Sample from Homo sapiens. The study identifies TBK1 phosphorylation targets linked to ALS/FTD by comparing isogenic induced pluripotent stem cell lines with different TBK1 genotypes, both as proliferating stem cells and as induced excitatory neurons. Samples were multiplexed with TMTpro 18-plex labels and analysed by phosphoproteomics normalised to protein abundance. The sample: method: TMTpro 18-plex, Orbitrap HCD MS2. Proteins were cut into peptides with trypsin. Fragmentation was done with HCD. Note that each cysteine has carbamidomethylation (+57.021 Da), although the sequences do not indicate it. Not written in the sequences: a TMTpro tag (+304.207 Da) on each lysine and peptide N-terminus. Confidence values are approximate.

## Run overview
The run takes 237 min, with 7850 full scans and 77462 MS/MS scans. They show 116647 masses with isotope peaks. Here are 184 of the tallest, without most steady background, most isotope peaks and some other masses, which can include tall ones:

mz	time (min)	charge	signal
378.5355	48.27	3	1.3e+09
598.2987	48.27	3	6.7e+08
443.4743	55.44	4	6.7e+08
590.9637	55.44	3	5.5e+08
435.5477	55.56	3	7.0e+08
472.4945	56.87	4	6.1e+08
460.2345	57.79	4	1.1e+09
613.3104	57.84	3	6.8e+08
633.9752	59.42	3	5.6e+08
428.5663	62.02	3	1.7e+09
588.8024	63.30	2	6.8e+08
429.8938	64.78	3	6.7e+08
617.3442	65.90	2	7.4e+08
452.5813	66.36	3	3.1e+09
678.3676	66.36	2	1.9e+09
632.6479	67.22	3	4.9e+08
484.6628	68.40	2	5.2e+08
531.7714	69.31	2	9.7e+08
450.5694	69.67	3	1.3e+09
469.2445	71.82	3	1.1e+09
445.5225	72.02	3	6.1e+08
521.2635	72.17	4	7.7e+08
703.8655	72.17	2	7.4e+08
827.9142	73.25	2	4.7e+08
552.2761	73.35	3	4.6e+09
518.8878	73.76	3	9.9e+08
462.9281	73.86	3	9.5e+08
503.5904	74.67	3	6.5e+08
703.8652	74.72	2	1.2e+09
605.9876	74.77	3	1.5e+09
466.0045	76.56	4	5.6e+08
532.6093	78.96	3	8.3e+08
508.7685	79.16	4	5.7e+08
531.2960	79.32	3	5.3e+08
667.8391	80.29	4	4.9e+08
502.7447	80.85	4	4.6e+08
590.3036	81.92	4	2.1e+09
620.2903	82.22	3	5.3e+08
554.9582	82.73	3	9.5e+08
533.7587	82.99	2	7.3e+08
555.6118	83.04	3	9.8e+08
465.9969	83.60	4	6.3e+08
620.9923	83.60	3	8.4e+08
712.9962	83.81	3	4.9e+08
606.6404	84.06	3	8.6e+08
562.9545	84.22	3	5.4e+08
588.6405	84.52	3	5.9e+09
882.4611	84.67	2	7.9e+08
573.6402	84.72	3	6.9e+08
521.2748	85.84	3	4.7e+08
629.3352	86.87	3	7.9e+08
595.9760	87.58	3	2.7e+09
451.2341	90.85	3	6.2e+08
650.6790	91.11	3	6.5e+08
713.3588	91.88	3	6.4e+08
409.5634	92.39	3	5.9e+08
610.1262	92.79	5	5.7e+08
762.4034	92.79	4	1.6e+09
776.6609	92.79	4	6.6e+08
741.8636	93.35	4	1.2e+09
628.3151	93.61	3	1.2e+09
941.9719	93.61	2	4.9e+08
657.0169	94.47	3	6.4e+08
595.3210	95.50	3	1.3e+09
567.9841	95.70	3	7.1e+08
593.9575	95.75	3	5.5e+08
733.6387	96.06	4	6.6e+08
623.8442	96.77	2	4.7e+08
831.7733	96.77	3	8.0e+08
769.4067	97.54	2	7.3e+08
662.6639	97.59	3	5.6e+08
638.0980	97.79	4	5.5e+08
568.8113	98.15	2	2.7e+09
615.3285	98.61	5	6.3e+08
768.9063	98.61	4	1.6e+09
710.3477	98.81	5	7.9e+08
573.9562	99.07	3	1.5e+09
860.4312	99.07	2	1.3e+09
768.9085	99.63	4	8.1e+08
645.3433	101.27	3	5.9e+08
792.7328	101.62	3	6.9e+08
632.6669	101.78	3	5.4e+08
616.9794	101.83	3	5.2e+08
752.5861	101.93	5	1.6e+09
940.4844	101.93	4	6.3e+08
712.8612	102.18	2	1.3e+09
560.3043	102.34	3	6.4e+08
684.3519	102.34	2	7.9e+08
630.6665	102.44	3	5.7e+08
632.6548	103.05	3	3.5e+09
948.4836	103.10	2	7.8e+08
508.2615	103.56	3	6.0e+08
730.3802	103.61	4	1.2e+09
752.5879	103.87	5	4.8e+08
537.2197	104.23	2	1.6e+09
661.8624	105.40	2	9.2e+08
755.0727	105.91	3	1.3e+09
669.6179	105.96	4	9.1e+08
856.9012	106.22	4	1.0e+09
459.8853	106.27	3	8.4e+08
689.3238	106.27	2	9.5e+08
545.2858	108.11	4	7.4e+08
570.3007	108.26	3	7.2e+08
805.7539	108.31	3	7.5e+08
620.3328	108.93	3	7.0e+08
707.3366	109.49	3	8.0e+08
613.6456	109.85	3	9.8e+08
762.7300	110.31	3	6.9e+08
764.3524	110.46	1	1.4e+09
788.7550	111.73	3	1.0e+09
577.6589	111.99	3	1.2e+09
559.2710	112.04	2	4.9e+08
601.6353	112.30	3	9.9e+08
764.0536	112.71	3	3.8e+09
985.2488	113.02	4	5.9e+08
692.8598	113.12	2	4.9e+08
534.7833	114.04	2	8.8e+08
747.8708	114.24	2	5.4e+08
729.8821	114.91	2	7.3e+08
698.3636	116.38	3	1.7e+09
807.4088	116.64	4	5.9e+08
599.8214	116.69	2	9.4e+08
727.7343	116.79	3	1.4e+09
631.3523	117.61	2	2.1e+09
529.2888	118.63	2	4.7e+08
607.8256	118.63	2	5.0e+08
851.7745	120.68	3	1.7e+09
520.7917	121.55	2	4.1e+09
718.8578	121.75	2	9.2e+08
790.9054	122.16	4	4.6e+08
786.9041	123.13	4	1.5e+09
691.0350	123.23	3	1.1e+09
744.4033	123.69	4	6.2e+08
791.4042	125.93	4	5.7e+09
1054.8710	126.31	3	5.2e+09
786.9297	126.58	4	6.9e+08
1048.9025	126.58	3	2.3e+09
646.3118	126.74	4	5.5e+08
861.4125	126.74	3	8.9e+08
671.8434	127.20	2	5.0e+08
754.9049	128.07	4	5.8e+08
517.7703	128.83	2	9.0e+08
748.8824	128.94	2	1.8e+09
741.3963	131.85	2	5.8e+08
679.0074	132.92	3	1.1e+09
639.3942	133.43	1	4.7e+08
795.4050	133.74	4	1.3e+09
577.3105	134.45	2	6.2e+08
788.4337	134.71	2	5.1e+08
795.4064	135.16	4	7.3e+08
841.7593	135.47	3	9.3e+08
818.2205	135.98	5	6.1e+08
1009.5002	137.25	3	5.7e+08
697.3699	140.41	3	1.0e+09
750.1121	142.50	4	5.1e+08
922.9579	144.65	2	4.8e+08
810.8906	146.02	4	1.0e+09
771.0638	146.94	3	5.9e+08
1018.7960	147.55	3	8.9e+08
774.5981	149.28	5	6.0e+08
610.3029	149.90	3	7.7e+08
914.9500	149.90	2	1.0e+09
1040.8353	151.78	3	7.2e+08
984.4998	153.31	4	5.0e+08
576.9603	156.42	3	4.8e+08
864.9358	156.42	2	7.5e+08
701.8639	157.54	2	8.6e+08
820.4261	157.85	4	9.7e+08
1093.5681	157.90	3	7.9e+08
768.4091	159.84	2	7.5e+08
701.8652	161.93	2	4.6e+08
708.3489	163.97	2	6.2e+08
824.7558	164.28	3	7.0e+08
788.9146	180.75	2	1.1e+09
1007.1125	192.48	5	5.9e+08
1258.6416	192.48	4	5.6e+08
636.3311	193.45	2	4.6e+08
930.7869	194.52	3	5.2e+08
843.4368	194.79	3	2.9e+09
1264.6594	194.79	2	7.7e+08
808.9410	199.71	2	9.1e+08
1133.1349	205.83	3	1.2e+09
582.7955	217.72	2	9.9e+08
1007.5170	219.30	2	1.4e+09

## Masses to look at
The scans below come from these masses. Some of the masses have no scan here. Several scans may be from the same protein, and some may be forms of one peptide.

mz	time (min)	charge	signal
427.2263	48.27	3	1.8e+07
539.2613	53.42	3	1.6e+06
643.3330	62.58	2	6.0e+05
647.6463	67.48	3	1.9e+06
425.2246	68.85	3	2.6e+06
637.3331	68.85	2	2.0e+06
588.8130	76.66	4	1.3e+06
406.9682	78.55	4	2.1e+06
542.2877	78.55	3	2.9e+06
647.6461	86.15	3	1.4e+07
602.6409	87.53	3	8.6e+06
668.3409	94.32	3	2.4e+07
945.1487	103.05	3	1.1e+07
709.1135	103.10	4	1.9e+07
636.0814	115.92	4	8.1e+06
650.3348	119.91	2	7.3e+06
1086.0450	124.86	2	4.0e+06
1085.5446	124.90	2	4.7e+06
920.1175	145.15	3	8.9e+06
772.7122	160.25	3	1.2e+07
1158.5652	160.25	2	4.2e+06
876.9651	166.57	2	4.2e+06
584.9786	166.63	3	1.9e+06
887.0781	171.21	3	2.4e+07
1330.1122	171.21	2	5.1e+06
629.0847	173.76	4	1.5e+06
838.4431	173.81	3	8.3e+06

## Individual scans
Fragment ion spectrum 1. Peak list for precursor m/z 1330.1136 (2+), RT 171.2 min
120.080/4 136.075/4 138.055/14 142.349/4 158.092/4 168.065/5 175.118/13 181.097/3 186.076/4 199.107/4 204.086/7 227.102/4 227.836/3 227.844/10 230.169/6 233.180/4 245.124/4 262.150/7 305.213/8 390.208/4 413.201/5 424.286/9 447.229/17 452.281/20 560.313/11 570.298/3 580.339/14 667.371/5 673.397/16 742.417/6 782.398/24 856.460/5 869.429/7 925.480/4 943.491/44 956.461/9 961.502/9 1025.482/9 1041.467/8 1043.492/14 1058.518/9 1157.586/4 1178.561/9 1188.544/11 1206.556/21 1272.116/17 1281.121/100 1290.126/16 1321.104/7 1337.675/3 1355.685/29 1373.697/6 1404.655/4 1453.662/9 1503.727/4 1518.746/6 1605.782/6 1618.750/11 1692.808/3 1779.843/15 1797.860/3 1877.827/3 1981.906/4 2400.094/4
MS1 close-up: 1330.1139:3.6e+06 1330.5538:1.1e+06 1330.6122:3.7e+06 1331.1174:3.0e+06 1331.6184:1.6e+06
Fragment annotation: [(175.118, "y_1"), (262.150, "y_2"), (390.208, "y_3"), (447.229, "y_4"), (560.313, "y_5"), (673.397, "y_6"), (1041.467, "y_9"), (1453.662, "y_13"), (1877.827, "y_17"), (452.281, "b_1"), (580.339, "b_2"), (667.371, "b_3"), (782.398, "b_4"), (869.429, "b_5"), (956.461, "b_6"), (1043.492, "b_7"), (1206.556, "b_8"), (1404.655, "b_10"), (1503.727, "b_11"), (1618.750, "b_12"), (158.092, "y_1-NH3"), (245.124, "y_2-NH3"), (742.417, "y_7-H3PO4"), (856.460, "y_8-H3PO4"), (943.491, "y_9-H3PO4"), (1058.518, "y_10-H3PO4"), (1157.586, "y_11-H3PO4"), (1355.685, "y_13-H3PO4"), (1518.746, "y_14-H3PO4"), (1605.782, "y_15-H3PO4"), (1692.808, "y_16-H3PO4"), (1779.843, "y_17-H3PO4"), (1981.906, "y_19-H3PO4"), (1025.482, "b_7-H2O"), (1188.544, "b_8-H2O"), (424.286, "a_1"), (1178.561, "a_8"), (1281.121, "prec-H3PO4^2+"), (1321.104, "prec-H2O^2+"), (181.097, "internal PT-H2O"), (199.107, "internal PT"), (413.201, "internal PTVD"), (120.080, "F immonium"), (136.075, "Y immonium"), (305.213, "tag ion")]
Leading candidate: FQSDSSSYPTVDSNS(ph)LLGQSR, 99%
Protein: Serine/arginine repetitive matrix protein 2 (SRRM2, Q9UQ35)

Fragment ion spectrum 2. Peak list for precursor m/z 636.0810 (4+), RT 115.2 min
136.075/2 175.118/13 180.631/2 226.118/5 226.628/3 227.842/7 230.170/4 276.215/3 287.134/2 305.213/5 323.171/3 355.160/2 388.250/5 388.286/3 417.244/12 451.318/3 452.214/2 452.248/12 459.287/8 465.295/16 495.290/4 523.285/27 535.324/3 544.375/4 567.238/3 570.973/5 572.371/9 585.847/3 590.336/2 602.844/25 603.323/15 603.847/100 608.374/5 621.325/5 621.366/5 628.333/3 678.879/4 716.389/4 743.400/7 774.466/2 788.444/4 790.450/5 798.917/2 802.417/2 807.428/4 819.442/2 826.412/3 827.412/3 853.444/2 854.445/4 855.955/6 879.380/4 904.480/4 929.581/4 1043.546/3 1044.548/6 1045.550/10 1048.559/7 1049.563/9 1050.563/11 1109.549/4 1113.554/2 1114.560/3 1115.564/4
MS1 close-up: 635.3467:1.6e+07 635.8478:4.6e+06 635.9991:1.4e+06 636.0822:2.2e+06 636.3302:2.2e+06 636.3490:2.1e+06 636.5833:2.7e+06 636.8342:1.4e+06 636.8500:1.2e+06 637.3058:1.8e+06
Fragment annotation: [(451.318, "y_1"), (929.581, "y_5"), (465.295, "y_5^2+"), (452.248, "b_1"), (523.285, "b_2"), (535.324, "y_7-H3PO4^2+"), (585.847, "y_8-H3PO4^2+"), (621.366, "y_9-H3PO4^2+"), (678.879, "y_10-H3PO4^2+"), (743.400, "y_11-H3PO4^2+"), (807.428, "y_12-H3PO4^2+"), (855.955, "y_13-H3PO4^2+"), (904.480, "y_14-H3PO4^2+"), (459.287, "b_2-CH4SO"), (572.371, "b_3-CH4SO"), (495.290, "a_2"), (608.374, "a_3"), (323.171, "internal PPQ"), (355.160, "internal PQE"), (452.214, "internal PPQE"), (567.238, "internal PPQED"), (305.213, "tag ion")]
Leading candidate: M(ox)ALPPQEDATAS(ph)PPRQK, 95%
Protein: Serine/arginine repetitive matrix protein 2 (SRRM2, Q9UQ35)

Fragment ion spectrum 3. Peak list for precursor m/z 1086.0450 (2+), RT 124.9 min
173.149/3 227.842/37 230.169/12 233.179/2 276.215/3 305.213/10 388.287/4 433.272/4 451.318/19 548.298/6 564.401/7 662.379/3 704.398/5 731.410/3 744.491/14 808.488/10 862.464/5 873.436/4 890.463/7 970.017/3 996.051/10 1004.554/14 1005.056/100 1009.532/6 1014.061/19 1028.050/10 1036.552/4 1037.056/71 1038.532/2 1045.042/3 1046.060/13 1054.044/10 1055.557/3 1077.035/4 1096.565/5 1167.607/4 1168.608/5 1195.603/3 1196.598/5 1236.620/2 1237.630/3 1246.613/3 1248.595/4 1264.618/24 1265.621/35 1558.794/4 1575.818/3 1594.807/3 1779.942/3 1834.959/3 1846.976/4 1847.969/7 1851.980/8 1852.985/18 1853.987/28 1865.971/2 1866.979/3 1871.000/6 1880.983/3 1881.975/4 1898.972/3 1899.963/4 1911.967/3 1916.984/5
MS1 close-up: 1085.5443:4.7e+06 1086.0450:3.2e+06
Fragment annotation: [(451.318, "y_1"), (564.401, "y_2"), (808.488, "y_4"), (433.272, "b_1"), (548.298, "b_2"), (704.398, "b_3"), (890.463, "b_5"), (1195.603, "b_8"), (744.491, "y_4-CH4SO"), (1558.794, "y_11-CH4SO"), (873.436, "b_5-NH3"), (1264.618, "b_9-H3PO4"), (862.464, "a_5"), (1167.607, "a_8"), (1036.552, "prec-H3PO4^2+"), (1077.035, "prec-NH3^2+"), (305.213, "tag ion"), (1037.056, "prec-H3PO4^2+ 13C"), (1168.608, "a_8 13C"), (1196.598, "b_8 13C"), (1265.621, "b_9-H3PO4 13C")]
Leading candidate: QDRGEFSAS(ph)PM(ox)LK isolated at M+1, 90%
Protein: Serine/arginine repetitive matrix protein 2 (SRRM2, Q9UQ35)

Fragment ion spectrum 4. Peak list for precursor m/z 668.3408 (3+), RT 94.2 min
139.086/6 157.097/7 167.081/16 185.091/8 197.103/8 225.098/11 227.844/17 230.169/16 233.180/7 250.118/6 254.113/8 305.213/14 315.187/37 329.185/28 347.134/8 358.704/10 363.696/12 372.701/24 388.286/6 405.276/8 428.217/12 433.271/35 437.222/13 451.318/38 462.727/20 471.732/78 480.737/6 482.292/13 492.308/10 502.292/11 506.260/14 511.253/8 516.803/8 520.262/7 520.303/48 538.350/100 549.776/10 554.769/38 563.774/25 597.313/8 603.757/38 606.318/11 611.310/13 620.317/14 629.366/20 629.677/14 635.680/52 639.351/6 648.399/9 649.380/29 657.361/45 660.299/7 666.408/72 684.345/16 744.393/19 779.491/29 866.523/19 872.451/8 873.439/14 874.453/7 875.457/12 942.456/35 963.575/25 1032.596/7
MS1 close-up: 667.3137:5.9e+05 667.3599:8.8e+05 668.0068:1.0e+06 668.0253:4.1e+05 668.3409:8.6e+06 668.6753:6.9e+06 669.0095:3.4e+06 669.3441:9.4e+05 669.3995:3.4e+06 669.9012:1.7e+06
Fragment annotation: [(451.318, "y_1"), (538.350, "y_2"), (666.408, "y_3"), (779.491, "y_4"), (866.523, "y_5"), (963.575, "y_6"), (482.292, "y_6^2+"), (433.271, "b_1"), (520.303, "b_2"), (657.361, "b_3"), (329.185, "b_3^2+"), (744.393, "b_4"), (372.701, "b_4^2+"), (873.439, "b_5"), (437.222, "b_5^2+"), (648.399, "y_3-H2O"), (649.380, "y_3-NH3"), (1032.596, "y_7-H3PO4"), (516.803, "y_7-H3PO4^2+"), (502.292, "b_2-H2O"), (639.351, "b_3-H2O"), (363.696, "b_4-H2O^2+"), (428.217, "b_5-H2O^2+"), (942.456, "b_6-H3PO4"), (471.732, "b_6-H3PO4^2+"), (520.262, "b_7-H3PO4^2+"), (563.774, "b_8-H3PO4^2+"), (603.757, "b_8-H2O^2+"), (620.317, "b_9-H3PO4^2+"), (660.299, "b_9-H2O^2+"), (684.345, "b_10-H3PO4^2+"), (405.276, "a_1"), (492.308, "a_2"), (629.366, "a_3"), (635.680, "prec-H3PO4^3+"), (157.097, "internal PS-CO"), (167.081, "internal PS-H2O"), (185.091, "internal PS"), (197.103, "internal SH-CO"), (225.098, "internal SH"), (305.213, "tag ion")]
Leading candidate: QSHSES(ph)PSLQSK, 99%
Protein: Serine/arginine repetitive matrix protein 2 (SRRM2, Q9UQ35)

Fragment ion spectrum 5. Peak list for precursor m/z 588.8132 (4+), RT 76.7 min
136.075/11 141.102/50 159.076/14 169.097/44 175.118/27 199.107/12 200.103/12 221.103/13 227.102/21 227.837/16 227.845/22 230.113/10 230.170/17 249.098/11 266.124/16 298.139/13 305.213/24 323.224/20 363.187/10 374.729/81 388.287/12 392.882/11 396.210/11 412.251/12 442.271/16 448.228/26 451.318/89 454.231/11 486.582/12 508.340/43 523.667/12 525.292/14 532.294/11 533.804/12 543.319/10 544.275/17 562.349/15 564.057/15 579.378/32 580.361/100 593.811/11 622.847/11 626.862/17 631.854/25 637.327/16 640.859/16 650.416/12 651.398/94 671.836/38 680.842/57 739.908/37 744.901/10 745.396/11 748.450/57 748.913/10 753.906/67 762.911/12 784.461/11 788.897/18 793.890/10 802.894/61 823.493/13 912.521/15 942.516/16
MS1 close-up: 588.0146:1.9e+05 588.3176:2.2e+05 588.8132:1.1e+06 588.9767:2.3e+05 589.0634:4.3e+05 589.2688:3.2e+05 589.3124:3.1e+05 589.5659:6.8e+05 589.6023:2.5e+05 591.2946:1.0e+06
Fragment annotation: [(451.318, "y_1"), (580.361, "y_2"), (651.398, "y_3"), (748.450, "y_4"), (374.729, "y_4^2+"), (442.271, "b_1"), (802.894, "b_11^2+"), (562.349, "y_2-H2O"), (823.493, "b_4-H3PO4"), (412.251, "b_4-H3PO4^2+"), (544.275, "b_6-H2O^2+"), (593.811, "b_7-H2O^2+"), (637.327, "b_8-H2O^2+"), (640.859, "b_9-H3PO4^2+"), (680.842, "b_9-H2O^2+"), (753.906, "b_11-H3PO4^2+"), (793.890, "b_11-H2O^2+"), (141.102, "internal PA-CO"), (169.097, "internal PA"), (199.107, "internal PE-CO"), (227.102, "internal PE"), (298.139, "internal EPA"), (305.213, "tag ion")]
Leading candidate: HRRS(ph)PSVSSPEPAEK, 90%
Protein: Serine/arginine repetitive matrix protein 2 (SRRM2, Q9UQ35)

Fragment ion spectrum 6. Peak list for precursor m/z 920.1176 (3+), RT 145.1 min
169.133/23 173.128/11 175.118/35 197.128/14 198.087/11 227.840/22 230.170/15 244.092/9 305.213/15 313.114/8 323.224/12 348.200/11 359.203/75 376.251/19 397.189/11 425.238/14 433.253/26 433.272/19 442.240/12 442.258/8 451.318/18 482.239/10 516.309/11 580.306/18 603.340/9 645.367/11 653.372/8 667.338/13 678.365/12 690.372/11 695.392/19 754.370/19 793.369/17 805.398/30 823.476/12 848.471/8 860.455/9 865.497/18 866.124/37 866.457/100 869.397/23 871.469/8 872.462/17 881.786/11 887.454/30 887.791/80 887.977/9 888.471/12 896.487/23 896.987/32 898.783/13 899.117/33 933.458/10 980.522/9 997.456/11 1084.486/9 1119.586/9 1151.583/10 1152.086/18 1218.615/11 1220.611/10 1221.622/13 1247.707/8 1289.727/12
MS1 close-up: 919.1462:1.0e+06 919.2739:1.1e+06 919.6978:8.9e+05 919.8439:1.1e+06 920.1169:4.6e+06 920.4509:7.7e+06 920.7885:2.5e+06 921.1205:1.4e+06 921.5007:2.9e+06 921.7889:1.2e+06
Fragment annotation: [(175.118, "y_1"), (359.203, "y_3"), (793.369, "y_6"), (397.189, "y_6^2+"), (482.239, "y_8^2+"), (376.251, "b_1"), (433.272, "b_2"), (580.306, "b_3"), (667.338, "b_4"), (754.370, "b_5"), (869.397, "b_6"), (997.456, "b_7"), (1084.486, "b_8"), (442.240, "y_4-H3PO4"), (695.392, "y_6-H3PO4"), (348.200, "y_6-H3PO4^2+"), (865.497, "y_8-H3PO4"), (433.253, "y_8-H3PO4^2+"), (980.522, "y_9-H3PO4"), (1289.727, "y_12-H3PO4"), (645.367, "y_12-H3PO4^2+"), (896.487, "y_17-H3PO4^2+"), (516.309, "b_3-CH4SO"), (603.340, "b_4-CH4SO"), (690.372, "b_5-CH4SO"), (805.398, "b_6-CH4SO"), (933.458, "b_7-CH4SO"), (1220.611, "b_10-CH4SO"), (1151.583, "b_20-H3PO4^2+"), (887.454, "prec-H3PO4^3+"), (898.783, "prec-CH4SO^3+"), (425.238, "internal PVLD"), (305.213, "tag ion"), (887.791, "prec-H3PO4^3+ 13C"), (896.987, "y_17-H3PO4^2+ 13C"), (899.117, "prec-CH4SO^3+ 13C"), (1152.086, "b_20-H3PO4^2+ 13C"), (1221.622, "b_10-CH4SO 13C")]
Leading candidate: AGM(ox)SSN(deam)QSISSPVLDAVPRT(ph)PSR, 90%
Protein: Serine/arginine repetitive matrix protein 2 (SRRM2, Q9UQ35)

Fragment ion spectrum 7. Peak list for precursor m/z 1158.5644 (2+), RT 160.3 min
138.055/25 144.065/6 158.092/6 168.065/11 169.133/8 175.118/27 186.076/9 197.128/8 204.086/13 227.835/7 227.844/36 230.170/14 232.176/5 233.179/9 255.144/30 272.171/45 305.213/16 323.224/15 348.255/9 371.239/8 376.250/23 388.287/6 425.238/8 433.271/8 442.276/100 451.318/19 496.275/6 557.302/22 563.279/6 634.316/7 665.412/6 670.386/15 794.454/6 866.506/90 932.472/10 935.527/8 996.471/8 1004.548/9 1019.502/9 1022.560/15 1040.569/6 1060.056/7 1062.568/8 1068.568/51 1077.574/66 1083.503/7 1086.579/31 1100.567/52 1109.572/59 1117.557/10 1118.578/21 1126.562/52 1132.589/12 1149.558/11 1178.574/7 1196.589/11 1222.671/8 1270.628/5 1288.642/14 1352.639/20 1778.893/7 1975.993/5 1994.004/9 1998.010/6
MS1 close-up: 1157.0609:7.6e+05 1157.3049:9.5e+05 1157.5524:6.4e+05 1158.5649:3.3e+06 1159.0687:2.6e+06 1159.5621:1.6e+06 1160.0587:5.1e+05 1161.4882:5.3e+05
Against scan 6, the neutral mass is about 442.22 Da lighter. The peaks in common include scan 6's b_1, b_2 and y_1.
Fragment annotation: [(175.118, "y_1"), (272.171, "y_2"), (371.239, "y_3"), (442.276, "y_4"), (557.302, "y_5"), (670.386, "y_6"), (866.506, "y_8"), (376.250, "b_1"), (433.271, "b_2"), (996.471, "b_7"), (1083.503, "b_8"), (1196.589, "b_9"), (158.092, "y_1-NH3"), (255.144, "y_2-NH3"), (935.527, "y_9-H3PO4"), (1022.560, "y_10-H3PO4"), (1222.671, "y_12-H3PO4"), (932.472, "b_7-CH4SO"), (1019.502, "b_8-CH4SO"), (1132.589, "b_9-CH4SO"), (1178.574, "b_9-H2O"), (1352.639, "b_11-H3PO4"), (348.255, "a_1"), (1109.572, "prec-H3PO4^2+"), (1126.562, "prec-CH4SO^2+"), (1149.558, "prec-H2O^2+"), (169.133, "internal PV-CO"), (197.128, "internal PV"), (425.238, "internal PVLD"), (496.275, "internal PVLDA"), (305.213, "tag ion")]
Leading candidate: AGM(ox)SSNQSISS(ph)PVLDAVPR, 95%
Protein: Serine/arginine repetitive matrix protein 2 (SRRM2, Q9UQ35)

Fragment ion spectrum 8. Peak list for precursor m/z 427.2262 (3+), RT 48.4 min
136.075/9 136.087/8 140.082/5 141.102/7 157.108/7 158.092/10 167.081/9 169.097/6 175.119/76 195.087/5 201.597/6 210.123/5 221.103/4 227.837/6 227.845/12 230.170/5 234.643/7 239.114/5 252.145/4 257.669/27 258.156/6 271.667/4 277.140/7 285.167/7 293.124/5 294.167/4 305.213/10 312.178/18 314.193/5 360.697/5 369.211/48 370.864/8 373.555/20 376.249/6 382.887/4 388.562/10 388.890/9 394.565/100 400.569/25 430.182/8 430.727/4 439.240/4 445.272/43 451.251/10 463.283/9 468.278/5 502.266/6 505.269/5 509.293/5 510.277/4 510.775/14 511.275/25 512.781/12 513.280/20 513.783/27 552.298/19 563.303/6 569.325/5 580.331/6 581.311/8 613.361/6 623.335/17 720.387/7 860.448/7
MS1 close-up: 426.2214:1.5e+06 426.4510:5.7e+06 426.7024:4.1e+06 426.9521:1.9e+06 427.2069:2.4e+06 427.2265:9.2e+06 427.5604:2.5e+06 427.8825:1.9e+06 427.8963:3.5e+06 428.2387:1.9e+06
Fragment annotation: [(175.119, "y_1"), (468.278, "y_3"), (234.643, "y_3^2+"), (569.325, "y_4"), (285.167, "y_4^2+"), (369.211, "y_6^2+"), (376.249, "b_1"), (157.108, "y_1-H2O"), (158.092, "y_1-NH3"), (314.193, "y_2-NH3"), (451.251, "y_3-NH3"), (552.298, "y_4-NH3"), (623.335, "y_5-NH3"), (720.387, "y_6-NH3"), (360.697, "y_6-NH3^2+"), (445.272, "b_2-H3PO4"), (613.361, "b_4-H3PO4"), (394.565, "prec-H3PO4^3+"), (141.102, "internal PA-CO"), (169.097, "internal PA"), (221.103, "internal TH-H2O"), (239.114, "internal TH"), (294.167, "internal HR"), (563.303, "internal PATHR"), (305.213, "tag ion")]
Leading candidate: AS(ph)PATHRR, 99%
Protein: Serine/arginine repetitive matrix protein 2 (SRRM2, Q9UQ35)

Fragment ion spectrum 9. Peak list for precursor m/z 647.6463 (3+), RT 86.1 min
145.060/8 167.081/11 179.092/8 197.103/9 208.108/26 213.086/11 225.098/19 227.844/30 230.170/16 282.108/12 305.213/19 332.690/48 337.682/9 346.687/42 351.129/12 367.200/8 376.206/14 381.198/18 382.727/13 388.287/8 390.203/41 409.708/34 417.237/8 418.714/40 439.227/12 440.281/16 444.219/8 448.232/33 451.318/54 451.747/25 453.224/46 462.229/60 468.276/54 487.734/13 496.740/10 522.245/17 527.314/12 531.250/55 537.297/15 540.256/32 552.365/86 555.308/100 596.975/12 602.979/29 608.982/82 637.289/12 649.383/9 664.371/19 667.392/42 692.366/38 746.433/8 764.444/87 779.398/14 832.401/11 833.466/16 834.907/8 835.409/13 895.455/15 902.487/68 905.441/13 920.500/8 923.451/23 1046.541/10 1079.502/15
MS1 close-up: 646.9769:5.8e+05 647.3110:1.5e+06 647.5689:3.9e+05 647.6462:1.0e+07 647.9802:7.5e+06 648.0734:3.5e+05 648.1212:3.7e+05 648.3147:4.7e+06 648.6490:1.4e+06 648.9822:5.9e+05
Fragment annotation: [(451.318, "y_1"), (552.365, "y_2"), (667.392, "y_3"), (764.444, "y_4"), (382.727, "y_4^2+"), (468.276, "b_1"), (555.308, "b_2"), (692.366, "b_3"), (346.687, "b_3^2+"), (779.398, "b_4"), (390.203, "b_4^2+"), (418.714, "b_5^2+"), (923.451, "b_6"), (462.229, "b_6^2+"), (649.383, "y_3-H2O"), (746.433, "y_4-H2O"), (833.466, "y_5-H3PO4"), (417.237, "y_5-H3PO4^2+"), (920.500, "y_6-H3PO4"), (537.297, "b_2-H2O"), (337.682, "b_3-H2O^2+"), (381.198, "b_4-H2O^2+"), (409.708, "b_5-H2O^2+"), (905.441, "b_6-H2O"), (453.224, "b_6-H2O^2+"), (496.740, "b_7-H2O^2+"), (1079.502, "b_8-H3PO4"), (540.256, "b_8-H3PO4^2+"), (440.281, "a_1"), (527.314, "a_2"), (664.371, "a_3"), (895.455, "a_6"), (145.060, "internal SG"), (197.103, "internal SH-CO"), (213.086, "internal PD"), (225.098, "internal SH"), (305.213, "tag ion")]
Leading candidate: YSHSGSSS(ph)PDTK, 90%; else YSHSGSS(ph)SPDTK, 10%
Too few site-determining ions to place the modification firmly.
Protein: Serine/arginine repetitive matrix protein 2 (SRRM2, Q9UQ35)

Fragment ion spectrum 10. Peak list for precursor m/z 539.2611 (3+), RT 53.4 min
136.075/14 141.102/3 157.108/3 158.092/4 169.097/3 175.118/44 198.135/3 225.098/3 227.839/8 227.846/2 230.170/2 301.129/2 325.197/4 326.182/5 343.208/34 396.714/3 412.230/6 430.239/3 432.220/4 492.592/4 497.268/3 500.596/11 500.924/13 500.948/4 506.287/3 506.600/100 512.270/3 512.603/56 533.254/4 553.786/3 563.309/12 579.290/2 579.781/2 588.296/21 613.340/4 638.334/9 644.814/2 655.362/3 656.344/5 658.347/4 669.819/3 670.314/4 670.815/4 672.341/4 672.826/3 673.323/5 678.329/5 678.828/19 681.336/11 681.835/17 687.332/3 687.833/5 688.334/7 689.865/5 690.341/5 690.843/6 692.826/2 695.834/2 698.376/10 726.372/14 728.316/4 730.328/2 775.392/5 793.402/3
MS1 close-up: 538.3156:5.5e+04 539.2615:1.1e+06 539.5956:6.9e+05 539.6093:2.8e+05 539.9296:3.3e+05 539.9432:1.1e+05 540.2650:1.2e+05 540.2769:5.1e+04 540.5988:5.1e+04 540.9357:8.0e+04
Fragment annotation: [(175.118, "y_1"), (343.208, "y_3"), (506.287, "b_3"), (563.309, "b_4"), (726.372, "b_5"), (432.220, "b_6^2+"), (553.786, "b_8^2+"), (157.108, "y_1-H2O"), (158.092, "y_1-NH3"), (325.197, "y_3-H2O"), (326.182, "y_3-NH3"), (412.230, "y_4-H3PO4"), (655.362, "y_6-H3PO4"), (396.714, "y_7-H3PO4^2+"), (588.296, "b_9-H3PO4^2+"), (672.341, "b_11-H3PO4^2+"), (698.376, "a_5"), (506.600, "prec-H3PO4^3+"), (533.254, "prec-H2O^3+"), (141.102, "internal PA-CO"), (169.097, "internal PA"), (225.098, "internal HS"), (301.129, "internal YH"), (136.075, "Y immonium")]
Leading candidate: GGSGYHSRS(ph)PAR, 95%
Protein: Serine/arginine repetitive matrix protein 2 (SRRM2, Q9UQ35)

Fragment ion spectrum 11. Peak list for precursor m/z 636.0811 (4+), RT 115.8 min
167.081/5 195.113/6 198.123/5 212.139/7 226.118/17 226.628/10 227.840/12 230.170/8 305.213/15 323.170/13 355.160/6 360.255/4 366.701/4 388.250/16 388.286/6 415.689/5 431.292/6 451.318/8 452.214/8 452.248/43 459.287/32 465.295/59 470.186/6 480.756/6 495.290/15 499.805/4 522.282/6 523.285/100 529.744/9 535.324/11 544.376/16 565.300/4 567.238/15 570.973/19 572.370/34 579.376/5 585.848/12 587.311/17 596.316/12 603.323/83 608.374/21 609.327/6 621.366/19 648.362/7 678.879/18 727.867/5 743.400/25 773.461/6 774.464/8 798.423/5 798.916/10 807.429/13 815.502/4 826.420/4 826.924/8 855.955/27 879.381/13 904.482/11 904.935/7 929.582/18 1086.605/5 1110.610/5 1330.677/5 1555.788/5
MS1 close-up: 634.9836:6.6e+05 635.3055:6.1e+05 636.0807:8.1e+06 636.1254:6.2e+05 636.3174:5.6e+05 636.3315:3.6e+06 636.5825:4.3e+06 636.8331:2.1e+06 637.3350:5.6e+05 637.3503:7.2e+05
The same precursor as scan 2. Shared peaks include that scan's b_1, b_2, y_1, y_5 and y_5^2+.
Fragment annotation: [(451.318, "y_1"), (579.376, "y_2"), (929.582, "y_5"), (465.295, "y_5^2+"), (727.867, "y_10^2+"), (904.935, "y_13^2+"), (452.248, "b_1"), (523.285, "b_2"), (815.502, "y_4-NH3"), (499.805, "y_6-H3PO4^2+"), (535.324, "y_7-H3PO4^2+"), (585.848, "y_8-H3PO4^2+"), (621.366, "y_9-H3PO4^2+"), (678.879, "y_10-H3PO4^2+"), (743.400, "y_11-H3PO4^2+"), (807.429, "y_12-H3PO4^2+"), (855.955, "y_13-H3PO4^2+"), (904.482, "y_14-H3PO4^2+"), (459.287, "b_2-CH4SO"), (572.370, "b_3-CH4SO"), (495.290, "a_2"), (608.374, "a_3"), (195.113, "internal PP"), (198.123, "internal PQ-CO"), (226.118, "internal PQ"), (323.170, "internal PPQ"), (355.160, "internal PQE"), (452.214, "internal PPQE"), (470.186, "internal PQED"), (567.238, "internal PPQED"), (305.213, "tag ion")]
Leading candidate: M(ox)ALPPQEDATAS(ph)PPRQK, 99%
Protein: Serine/arginine repetitive matrix protein 2 (SRRM2, Q9UQ35)

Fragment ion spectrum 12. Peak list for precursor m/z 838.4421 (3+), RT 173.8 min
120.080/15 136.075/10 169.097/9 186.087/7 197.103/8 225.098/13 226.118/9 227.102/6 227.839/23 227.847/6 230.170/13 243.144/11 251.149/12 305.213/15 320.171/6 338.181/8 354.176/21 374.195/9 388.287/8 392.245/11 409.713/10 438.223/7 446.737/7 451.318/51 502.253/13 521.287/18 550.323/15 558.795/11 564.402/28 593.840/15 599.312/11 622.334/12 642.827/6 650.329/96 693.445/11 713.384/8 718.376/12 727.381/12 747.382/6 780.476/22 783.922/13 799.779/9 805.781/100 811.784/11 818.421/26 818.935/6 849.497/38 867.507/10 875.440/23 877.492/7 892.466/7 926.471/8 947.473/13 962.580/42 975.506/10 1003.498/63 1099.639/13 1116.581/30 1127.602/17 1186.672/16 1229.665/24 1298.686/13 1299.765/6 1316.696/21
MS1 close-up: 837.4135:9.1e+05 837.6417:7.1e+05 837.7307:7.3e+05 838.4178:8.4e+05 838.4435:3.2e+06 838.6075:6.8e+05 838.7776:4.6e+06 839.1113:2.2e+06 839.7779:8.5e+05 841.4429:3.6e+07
Fragment annotation: [(451.318, "y_1"), (564.402, "y_2"), (693.445, "y_3"), (780.476, "y_4"), (947.473, "y_5"), (599.312, "y_7^2+"), (642.827, "y_8^2+"), (392.245, "b_1"), (521.287, "b_2"), (650.329, "b_3"), (747.382, "b_4"), (818.421, "b_5"), (875.440, "b_6"), (1003.498, "b_7"), (1116.581, "b_8"), (1229.665, "b_9"), (1316.696, "b_10"), (727.381, "b_11^2+"), (783.922, "b_12^2+"), (849.497, "y_5-H3PO4"), (962.580, "y_6-H3PO4"), (1099.639, "y_7-H3PO4"), (550.323, "y_7-H3PO4^2+"), (1186.672, "y_8-H3PO4"), (593.840, "y_8-H3PO4^2+"), (1299.765, "y_9-H3PO4"), (1298.686, "b_10-H2O"), (718.376, "b_11-H2O^2+"), (926.471, "b_15-H3PO4^2+"), (622.334, "a_3"), (975.506, "a_7"), (805.781, "prec-H3PO4^3+"), (169.097, "internal PA"), (186.087, "internal GQ"), (197.103, "internal SH-CO"), (225.098, "internal SH"), (226.118, "internal PAG"), (227.102, "internal EP"), (251.149, "internal HL"), (320.171, "internal LSH-H2O"), (338.181, "internal LSH"), (354.176, "internal PAGQ"), (305.213, "tag ion")]
Leading candidate: SEEPAGQILSHLS(ph)SELK, 95%
Protein: Serine/arginine repetitive matrix protein 2 (SRRM2, Q9UQ35)

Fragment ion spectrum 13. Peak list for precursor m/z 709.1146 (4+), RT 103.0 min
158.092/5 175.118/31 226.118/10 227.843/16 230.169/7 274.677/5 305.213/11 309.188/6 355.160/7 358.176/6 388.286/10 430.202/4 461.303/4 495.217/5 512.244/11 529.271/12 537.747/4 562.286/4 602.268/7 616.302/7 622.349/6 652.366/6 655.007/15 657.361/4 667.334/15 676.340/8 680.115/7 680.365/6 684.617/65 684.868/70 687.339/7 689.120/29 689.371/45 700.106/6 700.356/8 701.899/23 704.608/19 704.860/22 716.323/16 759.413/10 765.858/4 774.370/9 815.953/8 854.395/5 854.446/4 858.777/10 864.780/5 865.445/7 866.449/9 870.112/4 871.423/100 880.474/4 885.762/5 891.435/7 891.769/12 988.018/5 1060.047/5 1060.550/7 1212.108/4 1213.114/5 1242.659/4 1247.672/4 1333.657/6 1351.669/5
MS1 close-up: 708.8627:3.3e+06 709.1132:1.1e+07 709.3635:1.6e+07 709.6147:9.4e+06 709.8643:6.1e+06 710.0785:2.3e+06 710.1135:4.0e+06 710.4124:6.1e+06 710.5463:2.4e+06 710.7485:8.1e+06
Fragment annotation: [(175.118, "y_1"), (529.271, "y_4"), (616.302, "y_5"), (687.339, "y_6"), (774.370, "y_7"), (871.423, "y_8"), (652.366, "y_9^2+"), (701.899, "y_10^2+"), (759.413, "y_11^2+"), (815.953, "y_12^2+"), (880.474, "y_13^2+"), (988.018, "y_15^2+"), (1060.047, "y_17^2+"), (274.677, "b_2^2+"), (358.176, "b_3^2+"), (430.202, "b_5^2+"), (537.747, "b_7^2+"), (602.268, "b_8^2+"), (716.323, "b_10^2+"), (765.858, "b_11^2+"), (655.007, "b_12^3+"), (158.092, "y_1-NH3"), (512.244, "y_4-NH3"), (854.395, "y_8-NH3"), (309.188, "b_3-H3PO4^2+"), (1333.657, "b_10-H3PO4"), (667.334, "b_10-H3PO4^2+"), (684.617, "prec-H3PO4^4+"), (704.608, "prec-H2O^4+"), (704.860, "prec-NH3^4+"), (226.118, "internal PQ"), (355.160, "internal PQE"), (305.213, "tag ion"), (684.868, "prec-H3PO4^4+ 13C"), (1060.550, "y_17^2+ 13C")]
Leading candidate: SRS(ph)GSSQELDVKPSASPQER, 75%; else S(ph)RSGSSQELDVKPSASPQER, 15%; else SRSGS(ph)SQELDVKPSASPQER, 5%
Too few site-determining ions to place the modification firmly.
Protein: Serine/arginine repetitive matrix protein 2 (SRRM2, Q9UQ35)

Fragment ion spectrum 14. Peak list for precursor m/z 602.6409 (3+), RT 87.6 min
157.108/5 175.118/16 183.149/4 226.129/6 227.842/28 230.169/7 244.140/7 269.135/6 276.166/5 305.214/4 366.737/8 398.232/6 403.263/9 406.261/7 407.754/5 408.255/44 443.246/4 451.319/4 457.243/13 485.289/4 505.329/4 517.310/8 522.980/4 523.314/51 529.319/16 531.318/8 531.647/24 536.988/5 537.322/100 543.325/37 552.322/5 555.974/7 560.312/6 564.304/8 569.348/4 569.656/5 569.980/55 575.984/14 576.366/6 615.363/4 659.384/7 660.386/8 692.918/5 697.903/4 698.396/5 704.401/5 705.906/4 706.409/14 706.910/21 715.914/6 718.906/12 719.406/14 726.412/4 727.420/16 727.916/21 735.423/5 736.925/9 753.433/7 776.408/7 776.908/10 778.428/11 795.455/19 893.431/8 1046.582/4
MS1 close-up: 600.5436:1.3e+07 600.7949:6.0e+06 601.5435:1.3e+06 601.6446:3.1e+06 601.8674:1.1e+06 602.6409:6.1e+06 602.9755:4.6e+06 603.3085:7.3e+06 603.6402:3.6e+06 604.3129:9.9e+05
Fragment annotation: [(175.118, "y_1"), (893.431, "y_7"), (406.261, "b_1"), (505.329, "b_2"), (576.366, "b_3"), (366.737, "b_4^2+"), (457.243, "b_5^2+"), (157.108, "y_1-H2O"), (244.140, "y_2-H3PO4"), (795.455, "y_7-H3PO4"), (398.232, "y_7-H3PO4^2+"), (408.255, "b_5-H3PO4^2+"), (569.980, "prec-H3PO4^3+"), (552.322, "internal PLGQR"), (305.214, "tag ion")]
Leading candidate: TVART(ph)PLGQRS(ph)R, 85%
Protein: Serine/arginine repetitive matrix protein 2 (SRRM2, Q9UQ35)

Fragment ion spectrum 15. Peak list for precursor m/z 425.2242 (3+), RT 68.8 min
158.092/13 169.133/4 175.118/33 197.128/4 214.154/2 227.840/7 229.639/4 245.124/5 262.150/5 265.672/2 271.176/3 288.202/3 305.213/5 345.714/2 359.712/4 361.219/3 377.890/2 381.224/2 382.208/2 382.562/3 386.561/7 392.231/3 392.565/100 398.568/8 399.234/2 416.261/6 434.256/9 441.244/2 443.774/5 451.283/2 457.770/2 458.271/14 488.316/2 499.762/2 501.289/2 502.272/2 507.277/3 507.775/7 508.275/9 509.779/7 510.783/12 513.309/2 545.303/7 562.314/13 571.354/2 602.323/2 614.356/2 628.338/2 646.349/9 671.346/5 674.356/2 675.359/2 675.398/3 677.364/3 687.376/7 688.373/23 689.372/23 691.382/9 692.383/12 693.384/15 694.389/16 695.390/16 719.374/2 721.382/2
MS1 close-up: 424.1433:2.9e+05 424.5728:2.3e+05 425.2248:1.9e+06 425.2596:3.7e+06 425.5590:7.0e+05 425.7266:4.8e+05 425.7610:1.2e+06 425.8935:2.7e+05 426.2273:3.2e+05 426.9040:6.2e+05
Fragment annotation: [(175.118, "y_1"), (262.150, "y_2"), (361.219, "y_3"), (458.271, "y_4"), (229.639, "y_4^2+"), (545.303, "y_5"), (646.349, "y_6"), (158.092, "y_1-NH3"), (245.124, "y_2-NH3"), (441.244, "y_4-NH3"), (628.338, "y_6-H2O"), (265.672, "b_2-H3PO4^2+"), (359.712, "b_4-H3PO4^2+"), (457.770, "b_6-H3PO4^2+"), (501.289, "b_7-H3PO4^2+"), (392.565, "prec-H3PO4^3+"), (169.133, "internal PV-CO"), (197.128, "internal PV"), (305.213, "tag ion")]
Leading candidate: S(ph)RTSPVSR, 98%
Protein: Serine/arginine repetitive matrix protein 2 (SRRM2, Q9UQ35)

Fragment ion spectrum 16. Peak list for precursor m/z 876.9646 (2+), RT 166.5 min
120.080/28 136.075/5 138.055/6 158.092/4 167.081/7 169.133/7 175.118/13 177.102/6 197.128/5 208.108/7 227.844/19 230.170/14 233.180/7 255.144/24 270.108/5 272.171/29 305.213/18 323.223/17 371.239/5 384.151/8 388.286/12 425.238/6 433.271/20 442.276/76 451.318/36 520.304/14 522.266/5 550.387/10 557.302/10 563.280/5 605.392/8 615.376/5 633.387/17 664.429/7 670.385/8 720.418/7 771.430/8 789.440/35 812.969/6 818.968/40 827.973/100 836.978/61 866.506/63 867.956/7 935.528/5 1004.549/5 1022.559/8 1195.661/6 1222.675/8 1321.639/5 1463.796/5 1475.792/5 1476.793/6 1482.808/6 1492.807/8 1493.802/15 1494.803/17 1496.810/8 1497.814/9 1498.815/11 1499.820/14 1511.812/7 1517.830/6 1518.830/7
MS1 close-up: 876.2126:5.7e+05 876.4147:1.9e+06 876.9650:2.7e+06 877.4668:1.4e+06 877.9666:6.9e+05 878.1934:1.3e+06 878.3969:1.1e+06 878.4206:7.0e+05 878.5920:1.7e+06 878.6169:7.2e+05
Relative to scan 7, this peptide measures about 563.20 Da lighter. The peaks in common include that scan's y_1, y_2, y_3, y_4, y_5, y_6 and y_8. Moved by the same mass: scan 7's b_7 to 433.271 (b_1 here), b_8 to 520.304 (b_2 here), b_9 to 633.387 (b_3 here).
Fragment annotation: [(175.118, "y_1"), (272.171, "y_2"), (371.239, "y_3"), (442.276, "y_4"), (557.302, "y_5"), (670.385, "y_6"), (866.506, "y_8"), (433.271, "b_1"), (520.304, "b_2"), (633.387, "b_3"), (720.418, "b_4"), (158.092, "y_1-NH3"), (255.144, "y_2-NH3"), (935.528, "y_9-H3PO4"), (1022.559, "y_10-H3PO4"), (1222.675, "y_12-H3PO4"), (615.376, "b_3-H2O"), (789.440, "b_5-H3PO4"), (605.392, "a_3"), (827.973, "prec-H3PO4^2+"), (867.956, "prec-H2O^2+"), (169.133, "internal PV-CO"), (197.128, "internal PV"), (425.238, "internal PVLD"), (305.213, "tag ion")]
Leading candidate: QSISS(ph)PVLDAVPR, 99%
Protein: Serine/arginine repetitive matrix protein 2 (SRRM2, Q9UQ35)

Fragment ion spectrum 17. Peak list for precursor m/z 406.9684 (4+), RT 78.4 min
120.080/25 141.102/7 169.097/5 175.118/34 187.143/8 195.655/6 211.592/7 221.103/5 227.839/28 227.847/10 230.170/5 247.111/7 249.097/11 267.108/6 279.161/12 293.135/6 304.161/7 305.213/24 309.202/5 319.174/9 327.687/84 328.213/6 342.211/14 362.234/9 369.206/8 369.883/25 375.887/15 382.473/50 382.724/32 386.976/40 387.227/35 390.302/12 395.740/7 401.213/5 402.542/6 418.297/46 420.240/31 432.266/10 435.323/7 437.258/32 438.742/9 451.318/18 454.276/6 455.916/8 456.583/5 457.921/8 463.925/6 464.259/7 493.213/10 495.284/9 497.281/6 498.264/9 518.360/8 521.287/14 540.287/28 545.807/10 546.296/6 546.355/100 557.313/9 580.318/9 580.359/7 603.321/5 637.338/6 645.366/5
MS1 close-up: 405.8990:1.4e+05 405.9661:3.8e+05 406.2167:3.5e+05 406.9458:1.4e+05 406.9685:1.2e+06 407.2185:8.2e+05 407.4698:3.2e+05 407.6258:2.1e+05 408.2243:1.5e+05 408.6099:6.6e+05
Fragment annotation: [(175.118, "y_1"), (304.161, "y_2"), (557.313, "y_4"), (279.161, "y_4^2+"), (327.687, "y_5^2+"), (402.542, "y_9^3+"), (420.240, "b_1"), (521.287, "b_2"), (395.740, "b_4^2+"), (540.287, "y_4-NH3"), (637.338, "y_5-NH3"), (319.174, "y_5-NH3^2+"), (369.206, "y_6-H3PO4^2+"), (387.227, "b_4-NH3^2+"), (437.258, "b_5-H3PO4^2+"), (382.473, "prec-H3PO4^4+"), (305.213, "tag ion"), (382.724, "prec-H3PO4^4+ 13C")]
Leading candidate: DTLRT(ph)PPRER, 99%
Protein: Serine/arginine repetitive matrix protein 2 (SRRM2, Q9UQ35)

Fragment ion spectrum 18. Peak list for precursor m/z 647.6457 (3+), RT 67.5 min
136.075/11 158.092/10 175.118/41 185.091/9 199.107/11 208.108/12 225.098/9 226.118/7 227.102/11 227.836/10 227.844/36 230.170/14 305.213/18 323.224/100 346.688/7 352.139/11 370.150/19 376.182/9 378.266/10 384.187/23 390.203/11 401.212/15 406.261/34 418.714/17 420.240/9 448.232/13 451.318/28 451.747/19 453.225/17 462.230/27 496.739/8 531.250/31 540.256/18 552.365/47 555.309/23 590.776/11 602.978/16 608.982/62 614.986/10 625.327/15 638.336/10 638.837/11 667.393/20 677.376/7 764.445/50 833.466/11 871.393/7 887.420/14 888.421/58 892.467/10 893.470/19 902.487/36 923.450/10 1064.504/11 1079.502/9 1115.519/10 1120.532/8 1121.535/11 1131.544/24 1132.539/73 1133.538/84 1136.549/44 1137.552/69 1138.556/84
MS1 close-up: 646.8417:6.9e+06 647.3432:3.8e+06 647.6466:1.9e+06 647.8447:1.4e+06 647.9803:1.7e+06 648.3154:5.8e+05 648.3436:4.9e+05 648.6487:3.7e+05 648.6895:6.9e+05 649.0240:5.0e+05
Fragment annotation: [(451.318, "y_1"), (552.365, "y_2"), (667.393, "y_3"), (764.445, "y_4"), (555.309, "b_2"), (346.688, "b_3^2+"), (390.203, "b_4^2+"), (418.714, "b_5^2+"), (923.450, "b_6"), (462.230, "b_6^2+"), (833.466, "y_5-H3PO4"), (453.225, "b_6-H2O^2+"), (496.739, "b_7-H2O^2+"), (1079.502, "b_8-H3PO4"), (540.256, "b_8-H3PO4^2+"), (614.986, "prec-H3PO4^3+"), (136.075, "Y immonium"), (305.213, "tag ion")]
Leading candidate: YSHSGSSS(ph)PDTK, 50%; else YSHSGSS(ph)SPDTK, 40%; else YSHSGS(ph)SSPDTK, 5%
Too few site-determining ions to place the modification firmly.
Protein: Serine/arginine repetitive matrix protein 2 (SRRM2, Q9UQ35)
Probable co-eluting peptide: TPSSSQPER (2+, m/z 646.84): y_1 175.118, y_3 401.212, b_4 677.376, y_8 887.420, b_6 892.467

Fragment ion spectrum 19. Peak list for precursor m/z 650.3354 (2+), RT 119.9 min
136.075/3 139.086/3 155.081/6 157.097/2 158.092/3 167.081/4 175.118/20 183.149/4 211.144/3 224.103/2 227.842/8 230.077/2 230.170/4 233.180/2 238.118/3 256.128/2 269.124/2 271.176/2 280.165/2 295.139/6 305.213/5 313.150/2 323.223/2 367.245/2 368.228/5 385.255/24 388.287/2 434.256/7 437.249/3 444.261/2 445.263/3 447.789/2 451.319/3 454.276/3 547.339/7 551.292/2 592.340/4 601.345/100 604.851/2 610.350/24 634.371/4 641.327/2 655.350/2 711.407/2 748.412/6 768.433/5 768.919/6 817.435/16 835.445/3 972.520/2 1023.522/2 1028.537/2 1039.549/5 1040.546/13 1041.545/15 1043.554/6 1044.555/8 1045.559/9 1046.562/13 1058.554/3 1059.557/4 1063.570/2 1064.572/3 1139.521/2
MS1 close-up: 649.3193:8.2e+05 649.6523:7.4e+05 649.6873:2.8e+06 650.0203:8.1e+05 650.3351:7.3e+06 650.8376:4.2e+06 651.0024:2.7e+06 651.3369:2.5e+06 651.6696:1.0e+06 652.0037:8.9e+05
Fragment annotation: [(175.118, "y_1"), (385.255, "y_3"), (434.256, "b_1"), (547.339, "b_2"), (634.371, "b_3"), (748.412, "b_4"), (158.092, "y_1-NH3"), (271.176, "y_2-NH3"), (367.245, "y_3-H2O"), (368.228, "y_3-NH3"), (454.276, "y_4-H3PO4"), (655.350, "y_6-H3PO4"), (768.433, "y_7-H3PO4"), (817.435, "b_5-H3PO4"), (601.345, "prec-H3PO4^2+"), (641.327, "prec-H2O^2+"), (183.149, "internal PL-CO"), (211.144, "internal PL"), (305.213, "tag ion")]
Leading candidate: ELSNS(ph)PLR, 95%
Protein: Serine/arginine repetitive matrix protein 2 (SRRM2, Q9UQ35)

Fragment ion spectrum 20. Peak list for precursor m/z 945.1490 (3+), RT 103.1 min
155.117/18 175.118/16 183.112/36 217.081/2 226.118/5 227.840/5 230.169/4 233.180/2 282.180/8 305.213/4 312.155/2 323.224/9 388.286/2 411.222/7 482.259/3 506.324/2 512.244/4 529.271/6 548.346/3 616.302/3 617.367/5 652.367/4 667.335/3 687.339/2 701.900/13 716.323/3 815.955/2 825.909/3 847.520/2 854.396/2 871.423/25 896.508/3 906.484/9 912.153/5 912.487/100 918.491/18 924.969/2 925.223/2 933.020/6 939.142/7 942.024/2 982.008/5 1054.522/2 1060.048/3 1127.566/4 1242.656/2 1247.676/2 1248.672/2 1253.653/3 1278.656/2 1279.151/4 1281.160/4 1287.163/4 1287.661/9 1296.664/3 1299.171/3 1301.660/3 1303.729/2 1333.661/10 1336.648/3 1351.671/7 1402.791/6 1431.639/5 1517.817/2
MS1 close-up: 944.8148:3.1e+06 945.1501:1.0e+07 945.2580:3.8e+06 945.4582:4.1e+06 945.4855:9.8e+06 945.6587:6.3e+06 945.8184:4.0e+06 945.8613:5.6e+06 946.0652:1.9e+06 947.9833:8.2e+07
Fragment annotation: [(175.118, "y_1"), (529.271, "y_4"), (616.302, "y_5"), (687.339, "y_6"), (871.423, "y_8"), (1303.729, "y_9"), (652.367, "y_9^2+"), (1402.791, "y_10"), (701.900, "y_10^2+"), (1517.817, "y_11"), (815.955, "y_12^2+"), (1060.048, "y_17^2+"), (548.346, "b_2"), (1431.639, "b_10"), (716.323, "b_10^2+"), (982.008, "b_12^2+"), (512.244, "y_4-NH3"), (854.396, "y_8-NH3"), (617.367, "b_3-H3PO4"), (1333.661, "b_10-H3PO4"), (667.335, "b_10-H3PO4^2+"), (933.020, "b_12-H3PO4^2+"), (1281.160, "b_19-H3PO4^2+"), (912.487, "prec-H3PO4^3+"), (939.142, "prec-H2O^3+"), (226.118, "internal PQ"), (305.213, "tag ion")]
Leading candidate: SRS(ph)GSSQELDVKPSASPQER, 70%; else SRSGS(ph)SQELDVKPSASPQER, 10%; else SRSGSS(ph)QELDVKPSASPQER, 10%
Too few site-determining ions to place the modification firmly.
Protein: Serine/arginine repetitive matrix protein 2 (SRRM2, Q9UQ35)

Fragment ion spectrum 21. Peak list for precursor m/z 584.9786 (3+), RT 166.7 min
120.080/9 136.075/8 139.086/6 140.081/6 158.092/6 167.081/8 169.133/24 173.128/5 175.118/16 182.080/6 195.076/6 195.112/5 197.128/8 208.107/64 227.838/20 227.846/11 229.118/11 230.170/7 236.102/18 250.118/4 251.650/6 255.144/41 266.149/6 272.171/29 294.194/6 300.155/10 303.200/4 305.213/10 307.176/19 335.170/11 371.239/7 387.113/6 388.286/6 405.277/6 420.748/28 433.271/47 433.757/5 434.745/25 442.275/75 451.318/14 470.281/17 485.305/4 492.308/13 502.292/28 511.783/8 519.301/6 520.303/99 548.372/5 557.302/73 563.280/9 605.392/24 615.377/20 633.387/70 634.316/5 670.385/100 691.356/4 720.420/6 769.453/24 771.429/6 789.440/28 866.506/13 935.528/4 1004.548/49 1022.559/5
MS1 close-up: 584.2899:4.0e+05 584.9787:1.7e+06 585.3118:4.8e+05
The same neutral mass as scan 16, in a different charge state and at about the same time. Recurring here: scan 16's b_4, y_1, y_2, y_3, y_4, y_5, y_6 and y_8.
Fragment annotation: [(175.118, "y_1"), (272.171, "y_2"), (371.239, "y_3"), (442.275, "y_4"), (557.302, "y_5"), (670.385, "y_6"), (769.453, "y_7"), (866.506, "y_8"), (433.757, "y_8^2+"), (433.271, "b_1"), (520.303, "b_2"), (633.387, "b_3"), (720.420, "b_4"), (158.092, "y_1-NH3"), (255.144, "y_2-NH3"), (935.528, "y_9-H3PO4"), (1022.559, "y_10-H3PO4"), (511.783, "y_10-H3PO4^2+"), (502.292, "b_2-H2O"), (615.377, "b_3-H2O"), (789.440, "b_5-H3PO4"), (405.277, "a_1"), (492.308, "a_2"), (605.392, "a_3"), (169.133, "internal PV-CO"), (197.128, "internal PV"), (229.118, "internal LD"), (300.155, "internal LDA"), (305.213, "tag ion")]
Leading candidate: QSISS(ph)PVLDAVPR, 98%
Protein: Serine/arginine repetitive matrix protein 2 (SRRM2, Q9UQ35)

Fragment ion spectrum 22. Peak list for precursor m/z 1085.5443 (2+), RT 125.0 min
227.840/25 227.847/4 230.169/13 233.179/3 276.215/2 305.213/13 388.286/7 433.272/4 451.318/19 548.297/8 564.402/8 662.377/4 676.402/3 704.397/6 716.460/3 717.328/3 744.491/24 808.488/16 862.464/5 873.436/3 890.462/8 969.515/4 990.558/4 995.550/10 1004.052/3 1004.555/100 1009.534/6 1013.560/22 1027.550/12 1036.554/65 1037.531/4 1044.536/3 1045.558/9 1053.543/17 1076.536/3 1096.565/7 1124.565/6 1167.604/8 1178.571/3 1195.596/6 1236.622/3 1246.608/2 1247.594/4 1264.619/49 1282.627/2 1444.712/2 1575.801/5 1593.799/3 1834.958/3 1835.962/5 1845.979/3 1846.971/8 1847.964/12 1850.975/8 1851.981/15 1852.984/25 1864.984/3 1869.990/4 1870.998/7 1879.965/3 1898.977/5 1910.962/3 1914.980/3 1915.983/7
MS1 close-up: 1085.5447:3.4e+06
Fragment annotation: [(451.318, "y_1"), (564.402, "y_2"), (808.488, "y_4"), (433.272, "b_1"), (548.297, "b_2"), (704.397, "b_3"), (890.462, "b_5"), (1037.531, "b_6"), (1124.565, "b_7"), (1195.596, "b_8"), (744.491, "y_4-CH4SO"), (873.436, "b_5-NH3"), (1178.571, "b_8-NH3"), (1264.619, "b_9-H3PO4"), (676.402, "a_3"), (862.464, "a_5"), (1009.534, "a_6"), (1096.565, "a_7"), (1167.604, "a_8"), (1036.554, "prec-H3PO4^2+"), (1053.543, "prec-CH4SO^2+"), (1076.536, "prec-H2O^2+"), (305.213, "tag ion")]
Leading candidate: QDRGEFSAS(ph)PM(ox)LK, 99%
Protein: Serine/arginine repetitive matrix protein 2 (SRRM2, Q9UQ35)

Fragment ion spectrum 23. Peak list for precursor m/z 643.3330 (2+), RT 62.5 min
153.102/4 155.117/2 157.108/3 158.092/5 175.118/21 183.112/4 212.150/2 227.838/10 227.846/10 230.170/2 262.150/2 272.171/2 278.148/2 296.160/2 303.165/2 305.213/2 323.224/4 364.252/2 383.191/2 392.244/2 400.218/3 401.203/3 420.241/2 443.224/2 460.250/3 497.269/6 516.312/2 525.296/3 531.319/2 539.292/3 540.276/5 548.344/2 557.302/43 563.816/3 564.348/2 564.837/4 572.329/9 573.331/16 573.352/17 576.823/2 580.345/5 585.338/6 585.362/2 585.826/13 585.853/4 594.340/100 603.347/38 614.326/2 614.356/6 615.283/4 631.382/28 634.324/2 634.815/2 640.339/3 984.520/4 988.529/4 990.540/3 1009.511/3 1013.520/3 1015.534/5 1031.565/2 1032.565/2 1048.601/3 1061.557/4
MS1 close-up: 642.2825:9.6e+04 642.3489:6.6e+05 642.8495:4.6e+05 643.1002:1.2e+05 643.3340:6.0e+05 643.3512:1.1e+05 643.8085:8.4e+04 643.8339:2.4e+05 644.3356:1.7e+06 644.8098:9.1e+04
Fragment annotation: [(175.118, "y_1"), (262.150, "y_2"), (460.250, "y_4"), (557.302, "y_5"), (392.244, "b_1"), (548.344, "b_2"), (157.108, "y_1-H2O"), (158.092, "y_1-NH3"), (443.224, "y_4-NH3"), (539.292, "y_5-H2O"), (540.276, "y_5-NH3"), (640.339, "y_6-H3PO4"), (531.319, "b_2-NH3"), (631.382, "b_3-H3PO4"), (364.252, "a_1"), (594.340, "prec-H3PO4^2+"), (634.324, "prec-H2O^2+"), (634.815, "prec-NH3^2+"), (278.148, "internal PPT-H2O"), (296.160, "internal PPT"), (383.191, "internal PPTS"), (305.213, "tag ion")]
Leading candidate: SRT(ph)PPTSR, 99%
Protein: Serine/arginine repetitive matrix protein 2 (SRRM2, Q9UQ35)

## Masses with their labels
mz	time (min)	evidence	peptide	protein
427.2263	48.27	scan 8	AS(ph)PATHRR	SRRM2
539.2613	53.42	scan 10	GGSGYHSRS(ph)PAR	SRRM2
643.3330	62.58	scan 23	SRT(ph)PPTSR	SRRM2
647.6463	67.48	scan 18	YSHSGSSS(ph)PDTK (site uncertain)	SRRM2
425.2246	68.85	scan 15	S(ph)RTSPVSR	SRRM2
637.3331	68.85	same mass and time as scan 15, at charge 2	S(ph)RTSPVSR	SRRM2
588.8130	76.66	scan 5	HRRS(ph)PSVSSPEPAEK	SRRM2
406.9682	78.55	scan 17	DTLRT(ph)PPRER	SRRM2
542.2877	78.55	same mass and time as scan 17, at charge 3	DTLRT(ph)PPRER	SRRM2
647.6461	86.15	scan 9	YSHSGSSS(ph)PDTK (site uncertain)	SRRM2
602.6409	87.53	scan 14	TVART(ph)PLGQRS(ph)R	SRRM2
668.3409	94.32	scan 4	QSHSES(ph)PSLQSK	SRRM2
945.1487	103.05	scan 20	SRS(ph)GSSQELDVKPSASPQER (site uncertain)	SRRM2
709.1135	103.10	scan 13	SRS(ph)GSSQELDVKPSASPQER (site uncertain)	SRRM2
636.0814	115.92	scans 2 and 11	M(ox)ALPPQEDATAS(ph)PPRQK	SRRM2
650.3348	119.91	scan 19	ELSNS(ph)PLR	SRRM2
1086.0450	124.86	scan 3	QDRGEFSAS(ph)PM(ox)LK isolated at M+1	SRRM2
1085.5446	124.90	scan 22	QDRGEFSAS(ph)PM(ox)LK	SRRM2
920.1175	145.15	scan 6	AGM(ox)SSN(deam)QSISSPVLDAVPRT(ph)PSR	SRRM2
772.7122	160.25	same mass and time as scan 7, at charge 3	AGM(ox)SSNQSISS(ph)PVLDAVPR	SRRM2
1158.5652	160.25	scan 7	AGM(ox)SSNQSISS(ph)PVLDAVPR	SRRM2
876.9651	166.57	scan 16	QSISS(ph)PVLDAVPR	SRRM2
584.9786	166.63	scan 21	QSISS(ph)PVLDAVPR	SRRM2
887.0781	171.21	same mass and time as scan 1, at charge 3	FQSDSSSYPTVDSNS(ph)LLGQSR	SRRM2
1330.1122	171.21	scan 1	FQSDSSSYPTVDSNS(ph)LLGQSR	SRRM2
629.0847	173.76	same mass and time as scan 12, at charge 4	SEEPAGQILSHLS(ph)SELK	SRRM2
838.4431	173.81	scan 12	SEEPAGQILSHLS(ph)SELK	SRRM2

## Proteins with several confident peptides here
- Scans 1, 2, 3, 4, 5, 6, 7, 8, 9, 10, 11, 12, 13, 14, 15, 16, 17, 18, 19, 20, 21, 22 and 23: 18 peptides of Serine/arginine repetitive matrix protein 2 (SRRM2, Q9UQ35). These scans cover residues 967-978, 1078-1089, 1116-1128, 1138-1158, 1168-1184, 1204-1213, 1245-1261, 1316-1323, 1394-1416, 1527-1556, 1724-1738, 1816-1827, 1842-1849, 1868-1875 and 1890-1897 of its 2752 residues.